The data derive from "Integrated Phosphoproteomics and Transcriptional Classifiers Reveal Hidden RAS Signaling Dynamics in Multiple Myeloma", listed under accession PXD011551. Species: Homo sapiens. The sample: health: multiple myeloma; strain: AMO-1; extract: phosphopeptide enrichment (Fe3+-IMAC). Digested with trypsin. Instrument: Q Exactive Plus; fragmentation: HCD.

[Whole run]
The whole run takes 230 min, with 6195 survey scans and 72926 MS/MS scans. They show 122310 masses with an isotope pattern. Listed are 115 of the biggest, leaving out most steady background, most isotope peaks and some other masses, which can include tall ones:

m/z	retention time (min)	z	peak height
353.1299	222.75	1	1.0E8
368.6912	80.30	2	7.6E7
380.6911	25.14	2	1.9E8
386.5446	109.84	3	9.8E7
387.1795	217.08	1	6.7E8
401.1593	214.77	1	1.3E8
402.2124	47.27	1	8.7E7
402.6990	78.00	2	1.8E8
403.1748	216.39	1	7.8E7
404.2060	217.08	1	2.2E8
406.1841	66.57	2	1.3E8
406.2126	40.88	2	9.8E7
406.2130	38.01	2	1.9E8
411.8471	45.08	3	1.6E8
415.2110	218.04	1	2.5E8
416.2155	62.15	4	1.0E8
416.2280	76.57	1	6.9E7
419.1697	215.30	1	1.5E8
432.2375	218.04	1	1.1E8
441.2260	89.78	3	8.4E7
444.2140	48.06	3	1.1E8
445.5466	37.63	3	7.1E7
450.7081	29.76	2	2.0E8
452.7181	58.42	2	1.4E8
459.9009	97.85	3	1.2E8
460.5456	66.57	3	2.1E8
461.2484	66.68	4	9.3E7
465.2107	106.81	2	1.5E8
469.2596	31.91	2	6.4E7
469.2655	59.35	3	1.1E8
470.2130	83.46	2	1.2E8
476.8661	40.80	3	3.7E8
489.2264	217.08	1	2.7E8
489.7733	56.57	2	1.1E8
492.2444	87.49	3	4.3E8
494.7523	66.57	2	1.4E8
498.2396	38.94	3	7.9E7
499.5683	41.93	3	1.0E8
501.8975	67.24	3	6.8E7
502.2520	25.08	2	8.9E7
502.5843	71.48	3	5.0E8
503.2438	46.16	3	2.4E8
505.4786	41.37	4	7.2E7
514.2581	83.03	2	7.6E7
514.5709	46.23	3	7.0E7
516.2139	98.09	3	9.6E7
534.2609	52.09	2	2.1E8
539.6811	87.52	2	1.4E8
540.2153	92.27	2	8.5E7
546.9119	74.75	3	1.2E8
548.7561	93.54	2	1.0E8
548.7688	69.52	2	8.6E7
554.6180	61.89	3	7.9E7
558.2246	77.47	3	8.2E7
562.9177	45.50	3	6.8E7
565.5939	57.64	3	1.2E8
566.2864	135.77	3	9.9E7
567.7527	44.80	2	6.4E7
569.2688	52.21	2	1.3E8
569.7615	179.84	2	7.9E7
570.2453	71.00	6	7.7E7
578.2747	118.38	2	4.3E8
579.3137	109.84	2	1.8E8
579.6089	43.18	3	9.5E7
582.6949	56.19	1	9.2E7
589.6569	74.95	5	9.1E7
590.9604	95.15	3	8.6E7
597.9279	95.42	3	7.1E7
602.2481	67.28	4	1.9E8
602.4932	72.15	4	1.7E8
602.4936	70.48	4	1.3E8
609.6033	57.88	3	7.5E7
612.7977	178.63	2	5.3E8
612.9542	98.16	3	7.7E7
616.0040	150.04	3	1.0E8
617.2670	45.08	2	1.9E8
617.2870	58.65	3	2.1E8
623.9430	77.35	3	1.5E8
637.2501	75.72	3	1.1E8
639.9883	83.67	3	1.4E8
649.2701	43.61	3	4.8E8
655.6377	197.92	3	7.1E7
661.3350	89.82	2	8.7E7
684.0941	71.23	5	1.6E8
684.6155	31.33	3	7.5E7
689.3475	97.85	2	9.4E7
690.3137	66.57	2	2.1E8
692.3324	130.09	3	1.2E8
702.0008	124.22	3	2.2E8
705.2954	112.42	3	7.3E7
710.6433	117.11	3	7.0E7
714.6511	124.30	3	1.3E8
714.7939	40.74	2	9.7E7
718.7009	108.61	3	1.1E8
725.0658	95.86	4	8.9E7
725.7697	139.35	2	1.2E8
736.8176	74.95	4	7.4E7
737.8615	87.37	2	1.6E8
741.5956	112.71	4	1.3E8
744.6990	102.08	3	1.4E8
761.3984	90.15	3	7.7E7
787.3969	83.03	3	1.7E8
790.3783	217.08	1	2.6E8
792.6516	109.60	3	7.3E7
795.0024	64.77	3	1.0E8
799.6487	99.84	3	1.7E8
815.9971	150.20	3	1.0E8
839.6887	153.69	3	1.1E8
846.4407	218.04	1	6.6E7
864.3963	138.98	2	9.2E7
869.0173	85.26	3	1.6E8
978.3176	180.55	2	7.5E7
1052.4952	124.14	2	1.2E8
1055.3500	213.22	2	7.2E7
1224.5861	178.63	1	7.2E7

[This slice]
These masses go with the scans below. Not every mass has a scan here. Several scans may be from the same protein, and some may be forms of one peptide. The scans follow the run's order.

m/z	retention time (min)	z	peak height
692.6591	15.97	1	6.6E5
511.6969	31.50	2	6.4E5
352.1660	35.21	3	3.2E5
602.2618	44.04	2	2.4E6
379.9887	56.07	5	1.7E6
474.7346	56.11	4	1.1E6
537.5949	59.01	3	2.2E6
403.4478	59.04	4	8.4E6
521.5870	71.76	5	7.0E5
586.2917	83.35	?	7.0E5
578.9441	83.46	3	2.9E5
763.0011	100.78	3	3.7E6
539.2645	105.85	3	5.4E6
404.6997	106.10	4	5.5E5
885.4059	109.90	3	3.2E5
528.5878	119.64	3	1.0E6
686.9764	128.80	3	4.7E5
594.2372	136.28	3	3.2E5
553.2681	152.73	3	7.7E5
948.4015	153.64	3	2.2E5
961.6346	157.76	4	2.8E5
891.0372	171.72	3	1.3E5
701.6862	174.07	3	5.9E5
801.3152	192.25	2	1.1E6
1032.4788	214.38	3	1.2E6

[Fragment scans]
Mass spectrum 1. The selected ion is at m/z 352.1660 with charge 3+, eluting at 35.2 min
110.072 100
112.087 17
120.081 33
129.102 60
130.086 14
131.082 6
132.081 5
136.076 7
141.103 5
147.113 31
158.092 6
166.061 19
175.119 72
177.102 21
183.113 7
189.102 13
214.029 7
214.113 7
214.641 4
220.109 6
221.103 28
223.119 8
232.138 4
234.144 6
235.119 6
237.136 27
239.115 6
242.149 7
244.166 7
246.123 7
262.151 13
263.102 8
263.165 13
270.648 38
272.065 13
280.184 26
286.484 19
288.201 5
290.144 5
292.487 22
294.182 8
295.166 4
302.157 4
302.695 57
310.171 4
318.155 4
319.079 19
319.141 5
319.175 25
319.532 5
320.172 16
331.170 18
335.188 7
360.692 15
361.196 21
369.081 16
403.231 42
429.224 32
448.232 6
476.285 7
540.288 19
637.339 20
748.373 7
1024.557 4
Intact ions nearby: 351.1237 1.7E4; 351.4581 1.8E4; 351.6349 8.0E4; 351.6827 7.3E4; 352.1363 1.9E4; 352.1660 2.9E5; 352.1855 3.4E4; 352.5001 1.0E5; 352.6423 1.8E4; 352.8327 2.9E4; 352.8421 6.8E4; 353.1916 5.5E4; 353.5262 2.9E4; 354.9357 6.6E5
Likeliest peptide: VHT[Phospho]PHLDR
Confidence in the match: 99%
Protein: Hepatocyte growth factor receptor (MET, P08581)
Fragment annotation: 110.07 [imm(H)] | 112.09 [imm(R-NH3)] | 158.09 [y1-NH3] | 175.12 [y1] | 237.14 [b2] | 270.65 [y4^2] | 290.14 [y2] | 310.17 [y5-H2O^2] | 319.14 [y7^3] | 319.18 [y5^2] | 320.17 [b3-H3PO4] | 360.69 [y6-H3PO4^2] | 403.23 [y3] | 429.22 [y7-H3PO4^2] | 540.29 [y4] | 637.34 [y5]

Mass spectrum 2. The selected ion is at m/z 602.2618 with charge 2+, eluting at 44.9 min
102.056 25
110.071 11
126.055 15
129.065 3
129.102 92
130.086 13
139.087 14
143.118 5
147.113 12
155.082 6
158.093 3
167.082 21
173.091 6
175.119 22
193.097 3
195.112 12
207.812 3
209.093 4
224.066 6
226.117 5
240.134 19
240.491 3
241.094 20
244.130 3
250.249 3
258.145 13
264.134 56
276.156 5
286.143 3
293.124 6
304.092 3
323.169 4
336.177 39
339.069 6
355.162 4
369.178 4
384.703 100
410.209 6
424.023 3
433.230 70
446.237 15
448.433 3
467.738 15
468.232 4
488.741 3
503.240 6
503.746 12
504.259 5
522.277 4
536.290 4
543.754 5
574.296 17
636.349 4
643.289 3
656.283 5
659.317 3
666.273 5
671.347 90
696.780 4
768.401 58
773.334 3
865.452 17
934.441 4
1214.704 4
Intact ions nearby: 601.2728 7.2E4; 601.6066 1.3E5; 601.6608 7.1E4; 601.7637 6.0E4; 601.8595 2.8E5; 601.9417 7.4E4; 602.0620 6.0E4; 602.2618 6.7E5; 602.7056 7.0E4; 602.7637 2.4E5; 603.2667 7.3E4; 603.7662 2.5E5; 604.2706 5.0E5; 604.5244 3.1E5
Likeliest peptide: NGS[Phospho]PPPGAPSSR
Confidence in the match: 99%
Protein: TSC22 domain family protein 4 (TSC22D4, Q9Y3Q8)
Fragment annotation: 129.07 [internal GA] | 155.08 [internal PG] | 158.09 [y1-NH3] | 175.12 [y1] | 195.11 [internal PP] | 226.12 [internal PGA] | 241.09 [b3-H3PO4] | 323.17 [internal PPGA] | 336.18 [y7^2] | 339.07 [b3] | 384.70 [y8^2] | 433.23 [y9^2] | 446.24 [y4] | 467.74 [y10-H3PO4^2] | 574.30 [y6] | 671.35 [y7] | 768.40 [y8] | 865.45 [y9]

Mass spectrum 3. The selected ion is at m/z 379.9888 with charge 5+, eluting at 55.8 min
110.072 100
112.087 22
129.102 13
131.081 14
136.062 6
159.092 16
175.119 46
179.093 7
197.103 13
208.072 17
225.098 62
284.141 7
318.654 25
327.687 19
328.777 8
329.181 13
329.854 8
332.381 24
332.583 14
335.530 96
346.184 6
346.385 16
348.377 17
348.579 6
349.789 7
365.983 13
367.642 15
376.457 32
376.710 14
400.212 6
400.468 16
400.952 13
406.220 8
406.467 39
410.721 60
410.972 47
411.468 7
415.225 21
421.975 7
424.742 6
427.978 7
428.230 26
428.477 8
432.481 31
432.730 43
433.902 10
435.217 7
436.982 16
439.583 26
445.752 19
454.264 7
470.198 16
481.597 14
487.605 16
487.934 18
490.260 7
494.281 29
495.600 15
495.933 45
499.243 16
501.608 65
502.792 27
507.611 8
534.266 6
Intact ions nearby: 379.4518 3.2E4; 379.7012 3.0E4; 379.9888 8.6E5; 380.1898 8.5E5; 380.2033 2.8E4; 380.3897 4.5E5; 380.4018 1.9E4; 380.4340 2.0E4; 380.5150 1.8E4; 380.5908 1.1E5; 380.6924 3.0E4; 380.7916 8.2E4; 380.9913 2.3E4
Likeliest peptide: AS[Phospho]HWSRSPPRPPRER
Confidence in the match: 30%
Close rivals: ASHWS[Phospho]RSPPRPPRER, 30%; ASHWSRS[Phospho]PPRPPRER, 25%
The doubt is over which residue is modified.
Protein: Cyclin-dependent kinase 11B (CDK11B, P21127) (or a close relative)
Fragment annotation for the first candidate: 110.07 [imm(H)] | 112.09 [imm(R-NH3)] | 159.09 [imm(W)] | 175.12 [y1] | 327.69 [y5^2] | 332.38 [y13^5] | 332.58 [y13^5 isotope] | 335.53 [y8^3] | 445.75 [y7-NH3^2] | 454.26 [y7^2] | 494.28 [y8-NH3^2] | 502.79 [y8^2] | 507.61 [y12^3]

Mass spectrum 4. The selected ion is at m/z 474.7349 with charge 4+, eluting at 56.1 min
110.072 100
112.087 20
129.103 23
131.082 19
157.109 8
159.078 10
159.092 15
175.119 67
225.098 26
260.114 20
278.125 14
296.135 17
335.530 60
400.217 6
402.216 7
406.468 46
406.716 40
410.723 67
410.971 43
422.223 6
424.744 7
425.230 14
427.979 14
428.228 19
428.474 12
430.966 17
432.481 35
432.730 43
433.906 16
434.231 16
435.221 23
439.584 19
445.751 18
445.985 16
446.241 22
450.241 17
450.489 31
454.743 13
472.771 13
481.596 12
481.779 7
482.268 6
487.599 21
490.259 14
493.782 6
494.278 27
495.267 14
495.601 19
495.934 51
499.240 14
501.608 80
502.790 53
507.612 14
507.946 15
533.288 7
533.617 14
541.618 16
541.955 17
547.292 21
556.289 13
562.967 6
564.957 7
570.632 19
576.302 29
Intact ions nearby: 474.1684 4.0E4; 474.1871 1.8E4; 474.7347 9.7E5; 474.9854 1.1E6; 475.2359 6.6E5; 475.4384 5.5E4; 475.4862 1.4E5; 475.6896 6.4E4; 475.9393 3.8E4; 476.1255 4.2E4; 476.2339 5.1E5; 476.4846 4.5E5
Likeliest peptide: ASHWSRS[Phospho]PPRPPRER
Confidence in the match: 70%
Close rivals: ASHWS[Phospho]RSPPRPPRER, 20%
The doubt is over which residue is modified.
Protein: Cyclin-dependent kinase 11B (CDK11B, P21127) (or a close relative)
Fragment annotation for the first candidate: 110.07 [imm(H)] | 112.09 [imm(R-NH3)] | 131.08 [a2] | 157.11 [y1-H2O] | 159.08 [b2] | 159.09 [imm(W)] | 175.12 [y1] | 278.13 [b3-H2O] | 296.14 [b3] | 335.53 [y8^3] | 445.75 [y7-NH3^2] | 450.24 [precursor-H3PO4^4] | 450.49 [precursor-H3PO4^4 isotope] | 493.78 [y8-H2O^2] | 494.28 [y8-NH3^2] | 502.79 [y8^2]

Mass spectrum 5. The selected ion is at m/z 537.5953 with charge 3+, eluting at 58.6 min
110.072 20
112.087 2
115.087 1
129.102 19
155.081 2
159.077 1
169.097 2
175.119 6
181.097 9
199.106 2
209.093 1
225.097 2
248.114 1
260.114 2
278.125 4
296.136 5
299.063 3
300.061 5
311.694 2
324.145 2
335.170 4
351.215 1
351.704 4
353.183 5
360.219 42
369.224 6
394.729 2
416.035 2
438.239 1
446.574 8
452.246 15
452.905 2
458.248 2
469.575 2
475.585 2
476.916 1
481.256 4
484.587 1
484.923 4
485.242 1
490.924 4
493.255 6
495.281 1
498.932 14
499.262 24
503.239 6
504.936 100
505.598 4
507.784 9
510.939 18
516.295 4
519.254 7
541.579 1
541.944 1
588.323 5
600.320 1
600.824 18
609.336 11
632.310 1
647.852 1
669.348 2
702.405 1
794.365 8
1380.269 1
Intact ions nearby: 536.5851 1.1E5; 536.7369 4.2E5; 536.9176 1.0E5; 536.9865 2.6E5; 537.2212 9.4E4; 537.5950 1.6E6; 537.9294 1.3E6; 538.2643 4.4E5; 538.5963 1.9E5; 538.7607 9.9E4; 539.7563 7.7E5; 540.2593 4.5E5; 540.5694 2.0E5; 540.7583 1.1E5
Likeliest peptide: ASHWSRS[Phospho]PPRPPR
Confidence in the match: 98%
Protein: Cyclin-dependent kinase 11B (CDK11B, P21127) (or a close relative)
Fragment annotation: 110.07 [imm(H)] | 112.09 [imm(R-NH3)] | 159.08 [b2] | 175.12 [y1] | 225.10 [internal SH] | 278.13 [b3-H2O] | 296.14 [b3] | 311.69 [y5^2] | 324.15 [internal HW] | 351.22 [y3-H2O] | 351.70 [y6-NH3^2] | 360.22 [y6^2] | 369.22 [y3] | 394.73 [y7-H3PO4^2] | 504.94 [precursor-H3PO4^3] | 516.30 [y9-H3PO4^2] | 609.34 [y10-H3PO4^2] | 702.41 [y6-NH3] | 794.37 [b7-H3PO4]

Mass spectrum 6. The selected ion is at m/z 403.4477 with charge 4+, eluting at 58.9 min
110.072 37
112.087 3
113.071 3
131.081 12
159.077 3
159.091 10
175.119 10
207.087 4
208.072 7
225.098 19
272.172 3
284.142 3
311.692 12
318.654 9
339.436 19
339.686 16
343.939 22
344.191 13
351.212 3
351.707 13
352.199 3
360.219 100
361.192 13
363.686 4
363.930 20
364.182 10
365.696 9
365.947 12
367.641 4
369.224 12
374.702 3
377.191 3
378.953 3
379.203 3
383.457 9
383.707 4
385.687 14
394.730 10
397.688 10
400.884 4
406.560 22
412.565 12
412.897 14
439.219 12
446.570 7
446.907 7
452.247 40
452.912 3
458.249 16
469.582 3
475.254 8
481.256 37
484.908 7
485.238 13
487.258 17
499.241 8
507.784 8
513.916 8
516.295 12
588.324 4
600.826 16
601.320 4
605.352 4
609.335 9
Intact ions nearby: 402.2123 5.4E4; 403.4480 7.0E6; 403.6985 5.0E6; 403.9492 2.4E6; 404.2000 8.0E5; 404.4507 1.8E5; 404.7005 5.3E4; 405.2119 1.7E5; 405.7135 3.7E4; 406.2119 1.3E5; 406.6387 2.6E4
Same neutral mass as scan 5, at another charge and at about the same time. Recurring here: that scan's b2, y1, y3, y5^2 and y6^2.
Likeliest peptide: ASHWSRS[Phospho]PPRPPR
Confidence in the match: 95%
Protein: Cyclin-dependent kinase 11B (CDK11B, P21127) (or a close relative)
Fragment annotation: 110.07 [imm(H)] | 112.09 [imm(R-NH3)] | 131.08 [a2] | 159.08 [b2] | 159.09 [imm(W)] | 175.12 [y1] | 272.17 [y2] | 311.69 [y5^2] | 351.21 [y3-H2O] | 351.71 [y6-NH3^2] | 352.20 [y3-NH3] | 360.22 [y6^2] | 363.93 [y11^4] | 364.18 [y11^4 isotope] | 369.22 [y3] | 377.19 [y9^3] | 378.95 [precursor-H3PO4^4] | 379.20 [precursor-H3PO4^4 isotope] | 385.69 [y12^4] | 394.73 [y7-H3PO4^2] | 397.69 [b7-H3PO4^2] | 439.22 [y10^3] | 484.91 [y11^3] | 513.92 [y12^3] | 516.30 [y9-H3PO4^2] | 605.35 [y5-NH3] | 609.34 [y10-H3PO4^2]

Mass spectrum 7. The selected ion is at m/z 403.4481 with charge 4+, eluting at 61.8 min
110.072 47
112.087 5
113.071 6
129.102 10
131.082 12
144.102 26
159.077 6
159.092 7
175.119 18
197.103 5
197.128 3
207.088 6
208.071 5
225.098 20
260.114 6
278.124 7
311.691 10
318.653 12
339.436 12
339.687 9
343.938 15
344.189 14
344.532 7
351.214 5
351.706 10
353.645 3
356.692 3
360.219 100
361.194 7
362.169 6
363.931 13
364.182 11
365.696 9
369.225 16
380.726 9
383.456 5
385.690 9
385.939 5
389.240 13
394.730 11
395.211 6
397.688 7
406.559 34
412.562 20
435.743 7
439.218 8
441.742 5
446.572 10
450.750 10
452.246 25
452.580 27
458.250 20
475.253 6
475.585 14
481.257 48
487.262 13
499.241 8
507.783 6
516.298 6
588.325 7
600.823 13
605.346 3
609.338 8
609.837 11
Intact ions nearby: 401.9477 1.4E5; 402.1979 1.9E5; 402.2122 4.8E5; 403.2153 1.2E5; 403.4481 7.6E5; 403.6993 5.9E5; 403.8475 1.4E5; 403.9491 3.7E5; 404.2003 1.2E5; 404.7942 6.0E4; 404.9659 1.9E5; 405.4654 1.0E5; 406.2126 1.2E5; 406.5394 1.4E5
The same neutral mass as scan 5, in a different charge state, but 3 min later. Shared peaks include that scan's b2, y1, y3, y5^2 and y6^2.
Likeliest peptide: ASHWSRS[Phospho]PPRPPR
Confidence in the match: 95%
Protein: Cyclin-dependent kinase 11B (CDK11B, P21127) (or a close relative)
Fragment annotation: 110.07 [imm(H)] | 112.09 [imm(R-NH3)] | 131.08 [a2] | 159.08 [b2] | 159.09 [imm(W)] | 175.12 [y1] | 278.12 [b3-H2O] | 311.69 [y5^2] | 351.21 [y3-H2O] | 351.71 [y6-NH3^2] | 360.22 [y6^2] | 363.93 [y11^4] | 364.18 [y11^4 isotope] | 369.23 [y3] | 385.69 [y12^4] | 385.94 [y12^4 isotope] | 394.73 [y7-H3PO4^2] | 397.69 [b7-H3PO4^2] | 439.22 [y10^3] | 516.30 [y9-H3PO4^2] | 605.35 [y5-NH3] | 609.34 [y10-H3PO4^2] | 609.84 [y10-H3PO4^2 isotope]

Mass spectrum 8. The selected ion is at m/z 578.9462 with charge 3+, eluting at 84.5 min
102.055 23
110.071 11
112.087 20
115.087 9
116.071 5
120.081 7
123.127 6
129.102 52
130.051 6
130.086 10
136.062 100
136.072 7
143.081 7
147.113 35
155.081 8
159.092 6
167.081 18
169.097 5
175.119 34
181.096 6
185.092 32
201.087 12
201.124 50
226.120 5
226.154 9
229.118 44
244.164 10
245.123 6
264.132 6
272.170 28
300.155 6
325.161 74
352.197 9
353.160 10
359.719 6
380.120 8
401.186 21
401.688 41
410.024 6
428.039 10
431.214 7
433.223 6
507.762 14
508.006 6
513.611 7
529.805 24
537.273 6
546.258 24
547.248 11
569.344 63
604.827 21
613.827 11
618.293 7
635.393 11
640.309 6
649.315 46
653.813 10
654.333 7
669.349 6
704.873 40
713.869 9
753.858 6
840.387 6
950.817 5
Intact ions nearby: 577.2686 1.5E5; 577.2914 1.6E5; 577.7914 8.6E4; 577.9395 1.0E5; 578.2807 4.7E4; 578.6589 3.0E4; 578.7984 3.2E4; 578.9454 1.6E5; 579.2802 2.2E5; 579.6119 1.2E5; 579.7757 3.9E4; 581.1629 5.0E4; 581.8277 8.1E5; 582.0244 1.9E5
Likeliest peptide: VEAEAGGSGART[Phospho]PPLSR
Confidence in the match: 65%
Close rivals: VEAEAGGS[Phospho]GARTPPLSR, 20%
The doubt is over which residue is modified.
Protein: TSC22 domain family protein 4 (TSC22D4, Q9Y3Q8)
Fragment annotation for the first candidate: 102.06 [imm(E)] | 112.09 [imm(R-NH3)] | 175.12 [y1] | 201.12 [a2] | 229.12 [b2] | 245.12 [y2-NH3] | 300.16 [b3] | 569.34 [y5] | 604.83 [y13-H3PO4^2] | 618.29 [y12^2] | 653.81 [y13^2] | 669.35 [y14-H3PO4^2] | 704.87 [y15-H3PO4^2] | 753.86 [y15^2]

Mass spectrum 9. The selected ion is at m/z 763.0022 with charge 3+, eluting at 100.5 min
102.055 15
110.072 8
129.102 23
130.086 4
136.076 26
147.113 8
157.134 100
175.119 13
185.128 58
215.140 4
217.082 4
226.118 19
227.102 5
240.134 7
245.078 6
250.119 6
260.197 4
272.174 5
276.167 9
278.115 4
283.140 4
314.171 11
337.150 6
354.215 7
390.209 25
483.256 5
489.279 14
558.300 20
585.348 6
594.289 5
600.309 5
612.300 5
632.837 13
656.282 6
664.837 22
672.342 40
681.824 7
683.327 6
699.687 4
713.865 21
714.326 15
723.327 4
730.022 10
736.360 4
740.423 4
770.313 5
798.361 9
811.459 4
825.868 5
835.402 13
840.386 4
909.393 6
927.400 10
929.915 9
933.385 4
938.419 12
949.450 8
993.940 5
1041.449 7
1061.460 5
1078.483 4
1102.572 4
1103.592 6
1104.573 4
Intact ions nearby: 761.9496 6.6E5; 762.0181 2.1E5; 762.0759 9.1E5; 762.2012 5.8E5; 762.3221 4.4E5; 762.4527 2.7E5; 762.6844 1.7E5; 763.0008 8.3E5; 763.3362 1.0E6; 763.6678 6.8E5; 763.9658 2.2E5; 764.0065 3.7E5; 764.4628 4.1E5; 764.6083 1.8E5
Likeliest peptide: AIEPQKEEADENYNS[Phospho]VNTR
Confidence in the match: 99%
Protein: Syntaxin-4 (STX4, Q12846)
Fragment annotation: 102.06 [imm(E)] | 136.08 [imm(Y)] | 157.13 [a2] | 175.12 [y1] | 185.13 [b2] | 217.08 [internal DE-CO] | 226.12 [internal PQ] | 227.10 [internal EP] | 245.08 [internal DE] | 250.12 [internal NY-CO] | 276.17 [y2] | 278.12 [internal NY] | 314.17 [b3] | 354.22 [internal PQK] | 390.21 [y3] | 483.26 [internal EPQK] | 489.28 [y4] | 558.30 [y5-H3PO4] | 612.30 [internal PQKEE] | 656.28 [y5] | 672.34 [y6-H3PO4] | 770.31 [y6] | 825.87 [y14-H3PO4^2] | 835.40 [y7-H3PO4] | 933.39 [y7] | 938.42 [y16-H3PO4^2] | 949.45 [y8-H3PO4] | 1078.48 [y9-H3PO4]

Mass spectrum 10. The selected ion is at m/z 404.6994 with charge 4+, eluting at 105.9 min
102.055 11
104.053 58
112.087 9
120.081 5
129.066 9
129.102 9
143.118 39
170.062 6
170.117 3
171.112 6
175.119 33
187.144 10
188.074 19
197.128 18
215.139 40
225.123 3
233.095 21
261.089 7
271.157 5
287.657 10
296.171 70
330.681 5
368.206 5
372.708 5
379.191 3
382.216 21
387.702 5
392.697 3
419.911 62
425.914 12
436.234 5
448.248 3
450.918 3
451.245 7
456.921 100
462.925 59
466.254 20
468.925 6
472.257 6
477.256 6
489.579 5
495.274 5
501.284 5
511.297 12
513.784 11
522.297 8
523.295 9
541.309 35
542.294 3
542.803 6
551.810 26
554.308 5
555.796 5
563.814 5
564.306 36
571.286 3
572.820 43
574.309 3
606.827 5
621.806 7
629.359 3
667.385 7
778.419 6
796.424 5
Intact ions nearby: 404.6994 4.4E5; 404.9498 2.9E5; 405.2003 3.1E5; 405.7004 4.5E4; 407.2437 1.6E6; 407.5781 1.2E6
Likeliest peptide: MEITIRNS[Phospho]PYRR
Confidence in the match: 99%
Protein: Cyclin-dependent kinase 11B (CDK11B, P21127) (or a close relative)
Fragment annotation: 102.06 [imm(E)] | 104.05 [imm(M)] | 112.09 [imm(R-NH3)] | 175.12 [y1] | 233.10 [a2] | 261.09 [b2] | 287.66 [y4-NH3^2] | 296.17 [y4^2] | 330.68 [y5-H3PO4^2] | 372.71 [b6^2] | 387.70 [y6-H3PO4^2] | 477.26 [y3-NH3] | 522.30 [y8-H3PO4^2] | 571.29 [y8^2] | 572.82 [y9-H3PO4^2] | 574.31 [y4-NH3] | 621.81 [y9^2] | 629.36 [y10-H3PO4^2]

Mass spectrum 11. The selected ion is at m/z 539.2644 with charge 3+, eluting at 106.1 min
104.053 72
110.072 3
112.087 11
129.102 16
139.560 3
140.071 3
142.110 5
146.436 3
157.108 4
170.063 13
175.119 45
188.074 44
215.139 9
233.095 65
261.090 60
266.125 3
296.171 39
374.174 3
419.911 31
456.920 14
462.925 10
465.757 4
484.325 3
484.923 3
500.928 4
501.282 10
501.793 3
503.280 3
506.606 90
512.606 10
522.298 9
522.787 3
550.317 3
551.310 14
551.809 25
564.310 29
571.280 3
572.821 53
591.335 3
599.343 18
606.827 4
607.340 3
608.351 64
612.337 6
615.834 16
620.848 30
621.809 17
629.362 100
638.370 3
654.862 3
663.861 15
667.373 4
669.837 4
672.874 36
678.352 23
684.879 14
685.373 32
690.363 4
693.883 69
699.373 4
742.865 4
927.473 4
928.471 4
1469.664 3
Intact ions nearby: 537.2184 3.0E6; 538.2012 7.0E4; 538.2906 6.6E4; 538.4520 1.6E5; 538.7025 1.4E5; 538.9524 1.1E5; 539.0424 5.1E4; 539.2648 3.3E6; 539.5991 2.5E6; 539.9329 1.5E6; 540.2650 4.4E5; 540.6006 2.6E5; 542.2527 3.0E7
Same neutral mass as scan 10, in a different charge state and at about the same time. Recurring here: scan 10's b2, y1, y4^2, y8^2 and y9^2.
Likeliest peptide: MEITIRNS[Phospho]PYRR
Confidence in the match: 99%
Protein: Cyclin-dependent kinase 11B (CDK11B, P21127) (or a close relative)
Fragment annotation: 104.05 [imm(M)] | 112.09 [imm(R-NH3)] | 157.11 [y1-H2O] | 175.12 [y1] | 215.14 [internal IT] | 233.10 [a2] | 261.09 [b2] | 296.17 [y4^2] | 374.17 [b3] | 465.76 [y7-H3PO4^2] | 484.33 [internal ITIR] | 506.61 [precursor-H3PO4^3] | 522.30 [y8-H3PO4^2] | 571.28 [y8^2] | 572.82 [y9-H3PO4^2] | 591.34 [y4] | 621.81 [y9^2] | 629.36 [y10-H3PO4^2] | 669.84 [y10-NH3^2] | 678.35 [y10^2] | 693.88 [y11-H3PO4^2] | 742.87 [y11^2] | 927.47 [b8-H3PO4] | 928.47 [b8-H3PO4 isotope]

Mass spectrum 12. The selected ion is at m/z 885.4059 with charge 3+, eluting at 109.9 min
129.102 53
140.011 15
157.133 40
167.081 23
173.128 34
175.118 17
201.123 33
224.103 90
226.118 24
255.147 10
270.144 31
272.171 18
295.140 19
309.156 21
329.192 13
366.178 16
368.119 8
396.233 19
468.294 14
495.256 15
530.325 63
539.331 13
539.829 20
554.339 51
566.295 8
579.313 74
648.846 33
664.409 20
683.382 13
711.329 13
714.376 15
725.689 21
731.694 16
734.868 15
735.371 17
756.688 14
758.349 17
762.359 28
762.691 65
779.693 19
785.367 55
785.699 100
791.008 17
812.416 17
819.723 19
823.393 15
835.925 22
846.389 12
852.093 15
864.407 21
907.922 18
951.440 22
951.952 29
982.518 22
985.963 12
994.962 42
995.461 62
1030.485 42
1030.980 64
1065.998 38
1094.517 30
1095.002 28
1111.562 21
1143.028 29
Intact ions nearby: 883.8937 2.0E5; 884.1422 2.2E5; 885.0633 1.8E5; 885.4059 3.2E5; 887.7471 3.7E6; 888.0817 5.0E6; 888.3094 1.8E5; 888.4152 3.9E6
Likeliest peptide: SLS[Phospho]PGAASSSSGDGDGKEGLEEPKGPR via the M+2 peak
Confidence in the match: 95%
Protein: Zinc finger protein AEBP2 (AEBP2, Q6ZN18)
Fragment annotation: 173.13 [a2] | 175.12 [y1] | 201.12 [b2] | 226.12 [internal PGA] | 255.15 [y2-NH3] | 270.14 [b3-H3PO4] | 272.17 [y2] | 329.19 [y3] | 368.12 [b3] | 495.26 [b6-H3PO4] | 554.34 [y5] | 566.30 [b7-H3PO4] | 648.85 [y12^2] | 683.38 [y6] | 734.87 [y14^2] | 735.37 [y14^2 isotope] | 762.36 [y24^3] | 762.69 [y24^3 isotope] | 812.42 [y7] | 864.41 [y17^2] | 907.92 [y18^2] | 951.44 [y19^2] | 982.52 [y9] | 985.96 [y20-H2O^2] | 994.96 [y20^2] | 995.46 [y20^2 isotope] | 1030.49 [y21^2] | 1030.98 [y21^2 isotope] | 1066.00 [y22^2] | 1094.52 [y23^2] | 1111.56 [y10] | 1143.03 [y24^2]

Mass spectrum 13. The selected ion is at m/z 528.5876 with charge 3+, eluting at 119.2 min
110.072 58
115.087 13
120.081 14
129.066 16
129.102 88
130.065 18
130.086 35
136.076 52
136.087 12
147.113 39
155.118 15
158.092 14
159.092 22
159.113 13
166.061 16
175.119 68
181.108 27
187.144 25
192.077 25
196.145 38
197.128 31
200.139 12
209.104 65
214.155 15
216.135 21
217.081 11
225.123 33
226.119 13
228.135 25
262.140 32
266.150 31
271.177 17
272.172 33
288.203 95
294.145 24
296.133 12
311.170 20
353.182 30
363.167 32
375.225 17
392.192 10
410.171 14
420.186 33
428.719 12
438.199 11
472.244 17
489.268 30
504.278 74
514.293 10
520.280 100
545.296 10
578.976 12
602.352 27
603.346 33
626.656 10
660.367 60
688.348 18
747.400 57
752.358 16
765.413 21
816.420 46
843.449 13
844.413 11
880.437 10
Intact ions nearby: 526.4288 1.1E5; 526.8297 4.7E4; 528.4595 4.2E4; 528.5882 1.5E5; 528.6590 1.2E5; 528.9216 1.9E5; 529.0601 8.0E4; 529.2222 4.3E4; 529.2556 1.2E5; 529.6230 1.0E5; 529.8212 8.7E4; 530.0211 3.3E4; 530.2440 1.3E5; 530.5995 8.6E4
Likeliest peptide: AHSKS[Phospho]LDYLNLDK
Confidence in the match: 90%
Close rivals: AHS[Phospho]KSLDYLNLDK, 10%
The doubt is over which residue is modified.
Protein: Macrophage immunometabolism regulator (MACIR, Q96GV9)
Fragment annotation for the first candidate: 110.07 [imm(H)] | 129.10 [y1-H2O] | 130.09 [y1-NH3] | 136.08 [imm(Y)] | 147.11 [y1] | 181.11 [a2] | 209.10 [b2] | 262.14 [y2] | 296.13 [b3] | 375.23 [y3] | 410.17 [b7^2] | 472.24 [y4-NH3] | 489.27 [y4] | 504.28 [internal YLNL] | 602.35 [y5] | 747.40 [y6-H2O] | 765.41 [y6] | 880.44 [y7]

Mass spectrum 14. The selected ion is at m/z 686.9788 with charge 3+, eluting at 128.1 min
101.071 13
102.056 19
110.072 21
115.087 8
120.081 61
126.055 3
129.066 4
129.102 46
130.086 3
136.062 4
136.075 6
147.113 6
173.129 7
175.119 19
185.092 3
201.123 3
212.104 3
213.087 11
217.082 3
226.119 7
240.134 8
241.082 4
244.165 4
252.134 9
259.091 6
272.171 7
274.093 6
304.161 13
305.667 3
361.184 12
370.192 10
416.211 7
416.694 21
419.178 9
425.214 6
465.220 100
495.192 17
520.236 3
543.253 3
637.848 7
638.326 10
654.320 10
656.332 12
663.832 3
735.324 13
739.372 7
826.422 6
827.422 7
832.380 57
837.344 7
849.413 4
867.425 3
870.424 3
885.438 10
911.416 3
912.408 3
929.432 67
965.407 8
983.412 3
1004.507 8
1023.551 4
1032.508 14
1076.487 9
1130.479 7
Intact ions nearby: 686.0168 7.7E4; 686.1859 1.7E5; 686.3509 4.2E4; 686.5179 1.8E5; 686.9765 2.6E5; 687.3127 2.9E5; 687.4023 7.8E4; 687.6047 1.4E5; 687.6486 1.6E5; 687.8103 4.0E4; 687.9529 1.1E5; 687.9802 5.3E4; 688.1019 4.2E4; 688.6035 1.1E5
Likeliest peptide: ERTSS[Phospho]LTQFPPSQSEER
Confidence in the match: 45%
Close rivals: ERTS[Phospho]SLTQFPPSQSEER, 30%; ERT[Phospho]SSLTQFPPSQSEER, 15%; ERTSSLT[Phospho]QFPPSQSEER, 5%
The doubt is over which residue is modified.
Protein: Ran-binding protein 3 (RANBP3, Q9H6Z4)
Fragment annotation for the first candidate: 101.07 [imm(Q)] | 102.06 [a1] | 120.08 [imm(F)] | 175.12 [y1] | 185.09 [internal PS] | 217.08 [internal SE] | 241.08 [internal EE-H2O] | 259.09 [internal EE] | 304.16 [y2] | 416.69 [y7^2] | 419.18 [b7-H2O^2] | 465.22 [y8^2] | 520.24 [y4] | 543.25 [b5-H3PO4] | 654.32 [precursor-H3PO4^3] | 656.33 [b6-H3PO4] | 735.32 [y6] | 832.38 [y7] | 837.34 [b7-H2O] | 885.44 [b8-H3PO4] | 911.42 [y8-H2O] | 912.41 [y8-NH3] | 929.43 [y8] | 965.41 [b8-H2O] | 983.41 [b8] | 1032.51 [b9-H3PO4] | 1130.48 [b9]

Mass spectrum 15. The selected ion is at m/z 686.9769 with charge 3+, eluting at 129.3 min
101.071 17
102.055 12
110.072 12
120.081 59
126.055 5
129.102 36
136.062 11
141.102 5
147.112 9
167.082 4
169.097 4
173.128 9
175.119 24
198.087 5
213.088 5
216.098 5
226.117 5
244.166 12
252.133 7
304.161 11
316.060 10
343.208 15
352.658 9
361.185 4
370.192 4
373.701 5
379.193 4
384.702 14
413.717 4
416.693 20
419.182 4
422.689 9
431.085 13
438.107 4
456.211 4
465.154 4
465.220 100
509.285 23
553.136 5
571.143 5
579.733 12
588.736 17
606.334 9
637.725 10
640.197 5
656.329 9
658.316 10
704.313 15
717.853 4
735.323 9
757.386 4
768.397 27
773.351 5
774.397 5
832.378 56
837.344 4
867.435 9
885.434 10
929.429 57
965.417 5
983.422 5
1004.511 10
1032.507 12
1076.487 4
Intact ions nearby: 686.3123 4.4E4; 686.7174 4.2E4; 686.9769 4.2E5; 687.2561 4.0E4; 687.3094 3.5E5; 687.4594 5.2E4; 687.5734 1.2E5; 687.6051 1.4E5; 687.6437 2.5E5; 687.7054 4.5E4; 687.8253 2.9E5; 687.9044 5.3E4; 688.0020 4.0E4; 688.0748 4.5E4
Likeliest peptide: ERTSS[Phospho]LTQFPPSQSEER
Confidence in the match: 45%
Close rivals: ERTS[Phospho]SLTQFPPSQSEER, 35%; ERT[Phospho]SSLTQFPPSQSEER, 15%; ERTSSLT[Phospho]QFPPSQSEER, 5%
The doubt is over which residue is modified.
Protein: Ran-binding protein 3 (RANBP3, Q9H6Z4)
Fragment annotation for the first candidate: 101.07 [imm(Q)] | 102.06 [a1] | 120.08 [imm(F)] | 175.12 [y1] | 198.09 [internal SQ-H2O] | 216.10 [internal SQ] | 304.16 [y2] | 379.19 [b7-H3PO4^2] | 416.69 [y7^2] | 419.18 [b7-H2O^2] | 465.22 [y8^2] | 656.33 [b6-H3PO4] | 735.32 [y6] | 757.39 [b7-H3PO4] | 832.38 [y7] | 837.34 [b7-H2O] | 885.43 [b8-H3PO4] | 929.43 [y8] | 965.42 [b8-H2O] | 983.42 [b8] | 1032.51 [b9-H3PO4] | 1076.49 [y9]

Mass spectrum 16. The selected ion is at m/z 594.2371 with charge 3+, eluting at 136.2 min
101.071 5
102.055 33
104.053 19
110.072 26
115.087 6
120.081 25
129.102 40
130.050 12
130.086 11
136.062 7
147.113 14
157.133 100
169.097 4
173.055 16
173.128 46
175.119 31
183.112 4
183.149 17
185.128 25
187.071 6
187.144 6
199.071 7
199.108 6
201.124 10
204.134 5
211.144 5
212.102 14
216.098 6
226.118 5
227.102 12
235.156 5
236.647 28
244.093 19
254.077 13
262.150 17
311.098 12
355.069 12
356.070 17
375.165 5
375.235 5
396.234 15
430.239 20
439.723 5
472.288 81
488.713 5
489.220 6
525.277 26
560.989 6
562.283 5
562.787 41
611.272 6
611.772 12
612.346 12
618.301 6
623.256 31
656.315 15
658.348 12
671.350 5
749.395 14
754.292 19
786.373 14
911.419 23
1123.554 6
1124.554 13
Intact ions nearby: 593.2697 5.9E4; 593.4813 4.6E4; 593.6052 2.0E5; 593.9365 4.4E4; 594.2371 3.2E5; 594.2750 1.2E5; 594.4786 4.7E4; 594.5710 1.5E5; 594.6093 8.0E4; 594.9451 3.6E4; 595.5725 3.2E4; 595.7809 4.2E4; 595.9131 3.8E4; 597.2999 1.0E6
Likeliest peptide: RGS[Phospho]LEMSS[Phospho]DGEPLSR
Confidence in the match: 60%
Close rivals: RGS[Phospho]LEMS[Phospho]SDGEPLSR, 35%
The doubt is over which residue is modified.
Protein: Zinc finger protein AEBP2 (AEBP2, Q6ZN18)
Fragment annotation for the first candidate: 102.06 [imm(E)] | 104.05 [imm(M)] | 175.12 [y1] | 236.65 [y4^2] | 262.15 [y2] | 375.24 [y3] | 396.23 [b4-H3PO4] | 472.29 [y4] | 525.28 [b5-H3PO4] | 623.26 [b5] | 656.32 [b6-H3PO4] | 658.35 [y6] | 754.29 [b6]

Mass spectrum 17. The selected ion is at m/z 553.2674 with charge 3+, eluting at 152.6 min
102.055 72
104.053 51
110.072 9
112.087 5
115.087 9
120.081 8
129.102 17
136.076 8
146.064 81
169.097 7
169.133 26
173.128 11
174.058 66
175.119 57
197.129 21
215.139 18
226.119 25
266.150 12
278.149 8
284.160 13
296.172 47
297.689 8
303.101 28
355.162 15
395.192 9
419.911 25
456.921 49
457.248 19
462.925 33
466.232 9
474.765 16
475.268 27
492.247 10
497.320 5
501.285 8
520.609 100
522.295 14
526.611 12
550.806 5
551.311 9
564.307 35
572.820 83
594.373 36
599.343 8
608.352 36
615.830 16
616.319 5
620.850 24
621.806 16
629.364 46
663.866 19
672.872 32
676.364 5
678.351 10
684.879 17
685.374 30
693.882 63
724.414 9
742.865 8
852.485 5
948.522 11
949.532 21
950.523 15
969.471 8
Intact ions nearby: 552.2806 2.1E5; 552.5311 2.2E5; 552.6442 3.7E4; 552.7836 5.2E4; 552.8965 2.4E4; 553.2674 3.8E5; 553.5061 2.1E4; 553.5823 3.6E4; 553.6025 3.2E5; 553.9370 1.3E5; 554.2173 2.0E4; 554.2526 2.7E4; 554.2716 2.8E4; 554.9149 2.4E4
Relative to scan 11, the neutral mass is about 42.01 Da heavier. The peaks in common include that scan's y1, y4^2, y9^2, y10^2 and y11^2. Shifted by that mass: scan 11's b2 to 303.10.
Likeliest peptide: [Acetyl]-MEITIRNS[Phospho]PYRR
Confidence in the match: 98%
Protein: Cyclin-dependent kinase 11B (CDK11B, P21127) (or a close relative)
Fragment annotation: 102.06 [imm(E)] | 104.05 [imm(M)] | 112.09 [imm(R-NH3)] | 136.08 [imm(Y)] | 146.06 [a1] | 174.06 [b1] | 175.12 [y1] | 197.13 [internal IT-H2O] | 215.14 [internal IT] | 296.17 [y4^2] | 303.10 [b2] | 520.61 [precursor-H3PO4^3] | 522.30 [y8-H3PO4^2] | 572.82 [y9-H3PO4^2] | 621.81 [y9^2] | 629.36 [y10-H3PO4^2] | 678.35 [y10^2] | 693.88 [y11-H3PO4^2] | 742.87 [y11^2]

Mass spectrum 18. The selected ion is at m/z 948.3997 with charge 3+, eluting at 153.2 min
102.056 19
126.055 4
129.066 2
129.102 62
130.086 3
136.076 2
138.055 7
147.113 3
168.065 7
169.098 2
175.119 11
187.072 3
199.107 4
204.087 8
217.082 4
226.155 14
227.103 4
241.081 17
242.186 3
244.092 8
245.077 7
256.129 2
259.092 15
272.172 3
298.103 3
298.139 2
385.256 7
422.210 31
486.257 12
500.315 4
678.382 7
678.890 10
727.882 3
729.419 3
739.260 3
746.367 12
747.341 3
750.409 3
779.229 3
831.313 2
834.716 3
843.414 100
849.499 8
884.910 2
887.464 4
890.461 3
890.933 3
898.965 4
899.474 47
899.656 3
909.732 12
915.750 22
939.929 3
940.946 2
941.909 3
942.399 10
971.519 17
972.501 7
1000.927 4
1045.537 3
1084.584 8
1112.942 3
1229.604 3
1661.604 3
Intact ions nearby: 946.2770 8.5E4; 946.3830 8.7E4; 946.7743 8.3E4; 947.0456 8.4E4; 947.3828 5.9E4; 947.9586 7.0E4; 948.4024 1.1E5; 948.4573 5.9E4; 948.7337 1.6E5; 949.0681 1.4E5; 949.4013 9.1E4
Likeliest peptide: EDS[Phospho]MEDRGEEDDSLAIKPPQQMSR
Confidence in the match: 85%
Protein: Cyclin-dependent kinase 11B (CDK11B, P21127) (or a close relative)
Fragment annotation: 102.06 [a1] | 175.12 [y1] | 187.07 [internal GE] | 217.08 [a2] | 226.16 [internal KP] | 241.08 [internal EE-H2O] | 242.19 [internal IK] | 245.08 [b2] | 259.09 [internal EE] | 422.21 [y7^2] | 486.26 [y8^2] | 678.38 [y12^2] | 739.26 [b13-H3PO4^2] | 746.37 [y6] | 831.31 [b15-H3PO4^2] | 843.41 [y7] | 942.40 [precursor-H2O^3] | 1084.58 [y9]

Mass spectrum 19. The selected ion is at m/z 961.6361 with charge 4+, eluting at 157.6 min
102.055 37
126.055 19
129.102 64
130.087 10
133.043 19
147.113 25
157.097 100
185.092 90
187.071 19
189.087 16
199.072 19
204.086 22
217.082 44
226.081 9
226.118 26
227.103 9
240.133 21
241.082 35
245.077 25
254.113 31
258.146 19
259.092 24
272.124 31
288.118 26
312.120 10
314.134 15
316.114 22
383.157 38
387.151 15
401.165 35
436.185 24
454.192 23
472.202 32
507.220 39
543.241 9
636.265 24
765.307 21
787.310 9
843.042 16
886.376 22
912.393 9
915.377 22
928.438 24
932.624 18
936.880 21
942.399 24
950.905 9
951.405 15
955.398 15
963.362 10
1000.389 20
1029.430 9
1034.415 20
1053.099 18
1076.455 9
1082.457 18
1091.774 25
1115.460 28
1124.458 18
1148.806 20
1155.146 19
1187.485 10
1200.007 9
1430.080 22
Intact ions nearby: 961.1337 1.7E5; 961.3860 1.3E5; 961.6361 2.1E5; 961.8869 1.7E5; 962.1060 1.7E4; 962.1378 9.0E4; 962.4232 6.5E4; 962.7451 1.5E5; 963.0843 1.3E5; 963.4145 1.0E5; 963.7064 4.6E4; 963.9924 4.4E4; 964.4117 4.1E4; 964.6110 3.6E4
Likeliest peptide: SPSEAADEVC[Carbamidomethyl]ALEEKEPQKNES[Phospho]SNAS[Phospho]EEEAC[Carbamidomethyl]EK via the M+2 peak
Confidence in the match: 50%
Close rivals: SPSEAADEVC[Carbamidomethyl]ALEEKEPQKNESS[Phospho]NAS[Phospho]EEEAC[Carbamidomethyl]EK via the M+2 peak, 35%
The doubt is over which residue is modified.
Protein: Ran-binding protein 3 (RANBP3, Q9H6Z4)
Fragment annotation for the first candidate: 102.06 [imm(E)] | 129.10 [y1-H2O] | 130.09 [y1-NH3] | 133.04 [imm(C(cam))] | 147.11 [y1] | 157.10 [a2] | 185.09 [b2] | 187.07 [internal AD] | 189.09 [internal SE-CO] | 199.07 [internal SE-H2O] | 217.08 [internal SE] | 226.12 [internal PQ] | 227.10 [internal EP] | 241.08 [internal EE-H2O] | 245.08 [internal DE] | 254.11 [y4^2] | 258.15 [y2-H2O] | 259.09 [internal EE] | 272.12 [b3] | 288.12 [internal SEA] | 314.13 [internal PSE] | 316.11 [internal ADE] | 383.16 [y6^2] | 387.15 [internal EAAD] | 401.17 [b4] | 436.19 [y3] | 454.19 [b5-H2O] | 472.20 [b5] | 507.22 [y4] | 543.24 [b6] | 636.27 [y5] | 765.31 [y6] | 787.31 [b8] | 886.38 [b9] | 963.36 [y8-H3PO4] | 1034.42 [y9-H3PO4]

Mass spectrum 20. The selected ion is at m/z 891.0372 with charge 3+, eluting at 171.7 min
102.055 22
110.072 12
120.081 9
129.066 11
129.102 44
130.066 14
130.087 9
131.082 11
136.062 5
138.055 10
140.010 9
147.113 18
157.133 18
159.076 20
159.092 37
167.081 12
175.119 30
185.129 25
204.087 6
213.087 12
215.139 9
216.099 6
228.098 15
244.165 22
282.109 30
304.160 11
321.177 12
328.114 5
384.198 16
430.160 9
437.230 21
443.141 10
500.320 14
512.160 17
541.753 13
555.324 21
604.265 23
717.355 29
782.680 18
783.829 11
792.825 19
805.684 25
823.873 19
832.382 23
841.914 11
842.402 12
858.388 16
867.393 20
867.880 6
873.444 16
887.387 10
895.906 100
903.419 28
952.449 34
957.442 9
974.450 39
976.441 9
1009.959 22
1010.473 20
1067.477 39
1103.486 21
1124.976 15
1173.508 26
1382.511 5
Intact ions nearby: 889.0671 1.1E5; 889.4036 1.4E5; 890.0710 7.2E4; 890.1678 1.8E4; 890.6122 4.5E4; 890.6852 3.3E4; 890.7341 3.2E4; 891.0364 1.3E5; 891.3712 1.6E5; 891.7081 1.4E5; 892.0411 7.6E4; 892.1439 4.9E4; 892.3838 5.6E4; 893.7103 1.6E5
Likeliest peptide: RSAS[Phospho]PDDDLGSSNWEAADLGNEER
Confidence in the match: 60%
Close rivals: RSASPDDDLGS[Phospho]SNWEAADLGNEER, 15%; RS[Phospho]ASPDDDLGSSNWEAADLGNEER, 10%; RSASPDDDLGSS[Phospho]NWEAADLGNEER, 5%
The doubt is over which residue is modified.
Protein: Small acidic protein (SMAP, O00193)
Fragment annotation for the first candidate: 102.06 [imm(E)] | 159.09 [imm(W)] | 175.12 [y1] | 304.16 [y2] | 328.11 [internal PDD] | 384.20 [b4-H3PO4] | 443.14 [internal PDDD] | 604.27 [y5] | 717.36 [y6] | 832.38 [y7] | 858.39 [precursor-H3PO4^3] | 903.42 [y8] | 957.44 [y9-NH3] | 974.45 [y9] | 1103.49 [y10] | 1382.51 [b13]

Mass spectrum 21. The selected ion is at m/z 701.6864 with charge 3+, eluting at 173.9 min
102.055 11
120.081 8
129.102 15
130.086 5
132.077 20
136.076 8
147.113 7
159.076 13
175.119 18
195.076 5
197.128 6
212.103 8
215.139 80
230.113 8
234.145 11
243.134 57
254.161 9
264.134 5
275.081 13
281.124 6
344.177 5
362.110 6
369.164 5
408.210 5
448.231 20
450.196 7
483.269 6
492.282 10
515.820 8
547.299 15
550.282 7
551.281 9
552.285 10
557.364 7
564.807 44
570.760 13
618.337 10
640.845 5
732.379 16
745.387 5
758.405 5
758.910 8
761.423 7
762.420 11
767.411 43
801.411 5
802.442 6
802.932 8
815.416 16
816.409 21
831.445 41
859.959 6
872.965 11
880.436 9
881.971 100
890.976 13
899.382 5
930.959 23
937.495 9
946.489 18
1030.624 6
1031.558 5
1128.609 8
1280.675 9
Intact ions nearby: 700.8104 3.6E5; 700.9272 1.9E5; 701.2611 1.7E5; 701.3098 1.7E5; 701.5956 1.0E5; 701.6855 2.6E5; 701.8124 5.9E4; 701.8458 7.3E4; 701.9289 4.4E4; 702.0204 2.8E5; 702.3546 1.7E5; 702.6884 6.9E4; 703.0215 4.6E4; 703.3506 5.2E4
Likeliest peptide: LETGAPRPPATVT[Phospho]NAVSWR
Confidence in the match: 90%
Close rivals: LETGAPRPPAT[Phospho]VTNAVSWR, 10%
The doubt is over which residue is modified.
Protein: AP-1 complex subunit mu-1 (AP1M1, Q9BXS5)
Fragment annotation for the first candidate: 102.06 [imm(E)] | 159.08 [internal TG] | 175.12 [y1] | 212.10 [internal TGA-H2O] | 215.14 [a2] | 230.11 [internal TGA] | 243.13 [b2] | 254.16 [internal PR] | 408.21 [y7-H3PO4^2] | 448.23 [y3] | 547.30 [y4] | 551.28 [b6-H2O] | 618.34 [y5] | 640.85 [y12-H3PO4^2] | 732.38 [y6] | 767.41 [y14-H3PO4^2] | 802.93 [y15-H3PO4^2] | 815.42 [y7-H3PO4] | 816.41 [y14^2] | 831.45 [y16-H3PO4^2] | 880.44 [y16^2] | 881.97 [y17-H3PO4^2] | 930.96 [y17^2] | 946.49 [y18-H3PO4^2] | 1280.68 [y12-H3PO4]

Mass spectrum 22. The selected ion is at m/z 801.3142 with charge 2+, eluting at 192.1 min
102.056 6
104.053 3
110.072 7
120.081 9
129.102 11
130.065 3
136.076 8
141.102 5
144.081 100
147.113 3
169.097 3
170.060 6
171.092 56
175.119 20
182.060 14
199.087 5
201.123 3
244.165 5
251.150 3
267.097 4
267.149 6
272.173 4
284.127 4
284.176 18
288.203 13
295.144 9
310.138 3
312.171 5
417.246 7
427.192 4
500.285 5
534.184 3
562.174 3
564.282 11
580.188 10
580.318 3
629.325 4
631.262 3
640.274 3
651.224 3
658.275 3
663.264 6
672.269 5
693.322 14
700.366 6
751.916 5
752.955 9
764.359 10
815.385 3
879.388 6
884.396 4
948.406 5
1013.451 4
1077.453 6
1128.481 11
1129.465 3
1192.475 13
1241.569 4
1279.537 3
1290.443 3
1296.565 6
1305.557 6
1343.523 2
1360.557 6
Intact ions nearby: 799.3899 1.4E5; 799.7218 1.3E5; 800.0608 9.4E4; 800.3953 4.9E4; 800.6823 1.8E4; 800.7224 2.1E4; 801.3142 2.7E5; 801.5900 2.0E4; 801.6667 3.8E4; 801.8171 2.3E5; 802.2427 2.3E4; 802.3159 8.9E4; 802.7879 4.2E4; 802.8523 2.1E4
Likeliest peptide: none found

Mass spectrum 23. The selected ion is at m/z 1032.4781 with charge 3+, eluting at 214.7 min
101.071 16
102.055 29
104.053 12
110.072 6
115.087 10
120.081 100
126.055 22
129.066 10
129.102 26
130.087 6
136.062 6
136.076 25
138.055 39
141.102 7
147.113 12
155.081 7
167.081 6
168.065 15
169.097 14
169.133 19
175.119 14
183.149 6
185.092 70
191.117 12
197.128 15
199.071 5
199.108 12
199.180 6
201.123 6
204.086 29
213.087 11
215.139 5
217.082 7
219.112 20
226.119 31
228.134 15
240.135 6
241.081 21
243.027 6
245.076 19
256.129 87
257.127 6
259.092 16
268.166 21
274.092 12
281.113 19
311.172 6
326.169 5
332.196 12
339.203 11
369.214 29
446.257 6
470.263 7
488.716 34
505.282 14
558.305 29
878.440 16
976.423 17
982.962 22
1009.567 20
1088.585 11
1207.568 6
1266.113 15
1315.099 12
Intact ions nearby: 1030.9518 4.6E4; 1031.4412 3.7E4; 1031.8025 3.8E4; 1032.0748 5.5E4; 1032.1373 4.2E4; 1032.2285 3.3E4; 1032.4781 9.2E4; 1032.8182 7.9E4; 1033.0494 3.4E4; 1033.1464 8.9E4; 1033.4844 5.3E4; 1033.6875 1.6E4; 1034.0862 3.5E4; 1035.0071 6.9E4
Likeliest peptide: [Acetyl]-AAAITDMADLEELSRLS[Phospho]PLPPGS[Phospho]PGSAAR
Confidence in the match: 75%
Close rivals: [Acetyl]-AAAITDMADLEELS[Phospho]RLSPLPPGS[Phospho]PGSAAR, 10%
The doubt is over which residue is modified.
Protein: Zinc finger protein AEBP2 (AEBP2, Q6ZN18)
Fragment annotation for the first candidate: 102.06 [imm(E)] | 104.05 [imm(M)] | 167.08 [b2-H2O] | 175.12 [y1] | 185.09 [b2] | 228.13 [a3] | 256.13 [b3] | 369.21 [b4] | 470.26 [b5] | 488.72 [y10^2] | 558.31 [y6] | 878.44 [y10-H3PO4] | 976.42 [y10] | 1088.59 [y12-H3PO4]

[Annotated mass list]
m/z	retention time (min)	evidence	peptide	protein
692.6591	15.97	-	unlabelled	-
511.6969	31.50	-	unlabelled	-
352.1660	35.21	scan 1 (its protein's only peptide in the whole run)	VHT[Phospho]PHLDR	MET (rests on one peptide)
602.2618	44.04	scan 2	NGS[Phospho]PPPGAPSSR	TSC22D4
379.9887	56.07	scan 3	AS[Phospho]HWSRSPPRPPRER (site uncertain)	CDK11B (or a close relative)
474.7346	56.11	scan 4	ASHWSRS[Phospho]PPRPPRER (site uncertain)	CDK11B (or a close relative)
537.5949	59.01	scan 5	ASHWSRS[Phospho]PPRPPR	CDK11B (or a close relative)
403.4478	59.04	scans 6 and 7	ASHWSRS[Phospho]PPRPPR	CDK11B (or a close relative)
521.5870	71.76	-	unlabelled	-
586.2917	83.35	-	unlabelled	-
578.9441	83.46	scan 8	VEAEAGGSGART[Phospho]PPLSR (site uncertain)	TSC22D4
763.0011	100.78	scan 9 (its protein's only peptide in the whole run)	AIEPQKEEADENYNS[Phospho]VNTR	STX4 (rests on one peptide)
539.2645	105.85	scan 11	MEITIRNS[Phospho]PYRR	CDK11B (or a close relative)
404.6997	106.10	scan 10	MEITIRNS[Phospho]PYRR	CDK11B (or a close relative)
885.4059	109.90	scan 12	SLS[Phospho]PGAASSSSGDGDGKEGLEEPKGPR via the M+2 peak	AEBP2
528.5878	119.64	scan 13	AHSKS[Phospho]LDYLNLDK (site uncertain)	MACIR
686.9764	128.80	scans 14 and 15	ERTSS[Phospho]LTQFPPSQSEER (site uncertain)	RANBP3
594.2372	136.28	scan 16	RGS[Phospho]LEMSS[Phospho]DGEPLSR (site uncertain)	AEBP2
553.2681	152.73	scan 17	[Acetyl]-MEITIRNS[Phospho]PYRR	CDK11B (or a close relative)
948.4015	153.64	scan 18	EDS[Phospho]MEDRGEEDDSLAIKPPQQMSR	CDK11B (or a close relative)
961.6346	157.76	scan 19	SPSEAADEVC[Carbamidomethyl]ALEEKEPQKNES[Phospho]SNAS[Phospho]EEEAC[Carbamidomethyl]EK via the M+2 peak (site uncertain)	RANBP3
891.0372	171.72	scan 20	RSAS[Phospho]PDDDLGSSNWEAADLGNEER (site uncertain)	SMAP
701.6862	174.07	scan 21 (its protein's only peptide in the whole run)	LETGAPRPPATVT[Phospho]NAVSWR (site uncertain)	AP1M1 (rests on one peptide)
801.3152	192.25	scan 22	unlabelled	-
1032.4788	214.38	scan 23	[Acetyl]-AAAITDMADLEELSRLS[Phospho]PLPPGS[Phospho]PGSAAR (site uncertain)	AEBP2

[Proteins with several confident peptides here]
- Scans 2 and 8: 2 peptides of TSC22 domain family protein 4 (TSC22D4, Q9Y3Q8). These scans cover residues 60-71 and 218-234 of its 395 residues.
- Scans 3, 4, 5, 6, 7, 10, 11, 17 and 18: 4 peptides of Cyclin-dependent kinase 11B (CDK11B, P21127). These scans cover residues 58-93 and 228-242 of its 795 residues. Each could also come from a close relative.
- Scans 12, 16 and 23: 3 peptides of Zinc finger protein AEBP2 (AEBP2, Q6ZN18). These scans cover residues 2-30, 139-165 and 204-218 of its 517 residues.
- Scans 14, 15 and 19: 2 peptides of Ran-binding protein 3 (RANBP3, Q9H6Z4). These scans cover residues 122-138 and 219-251 of its 567 residues.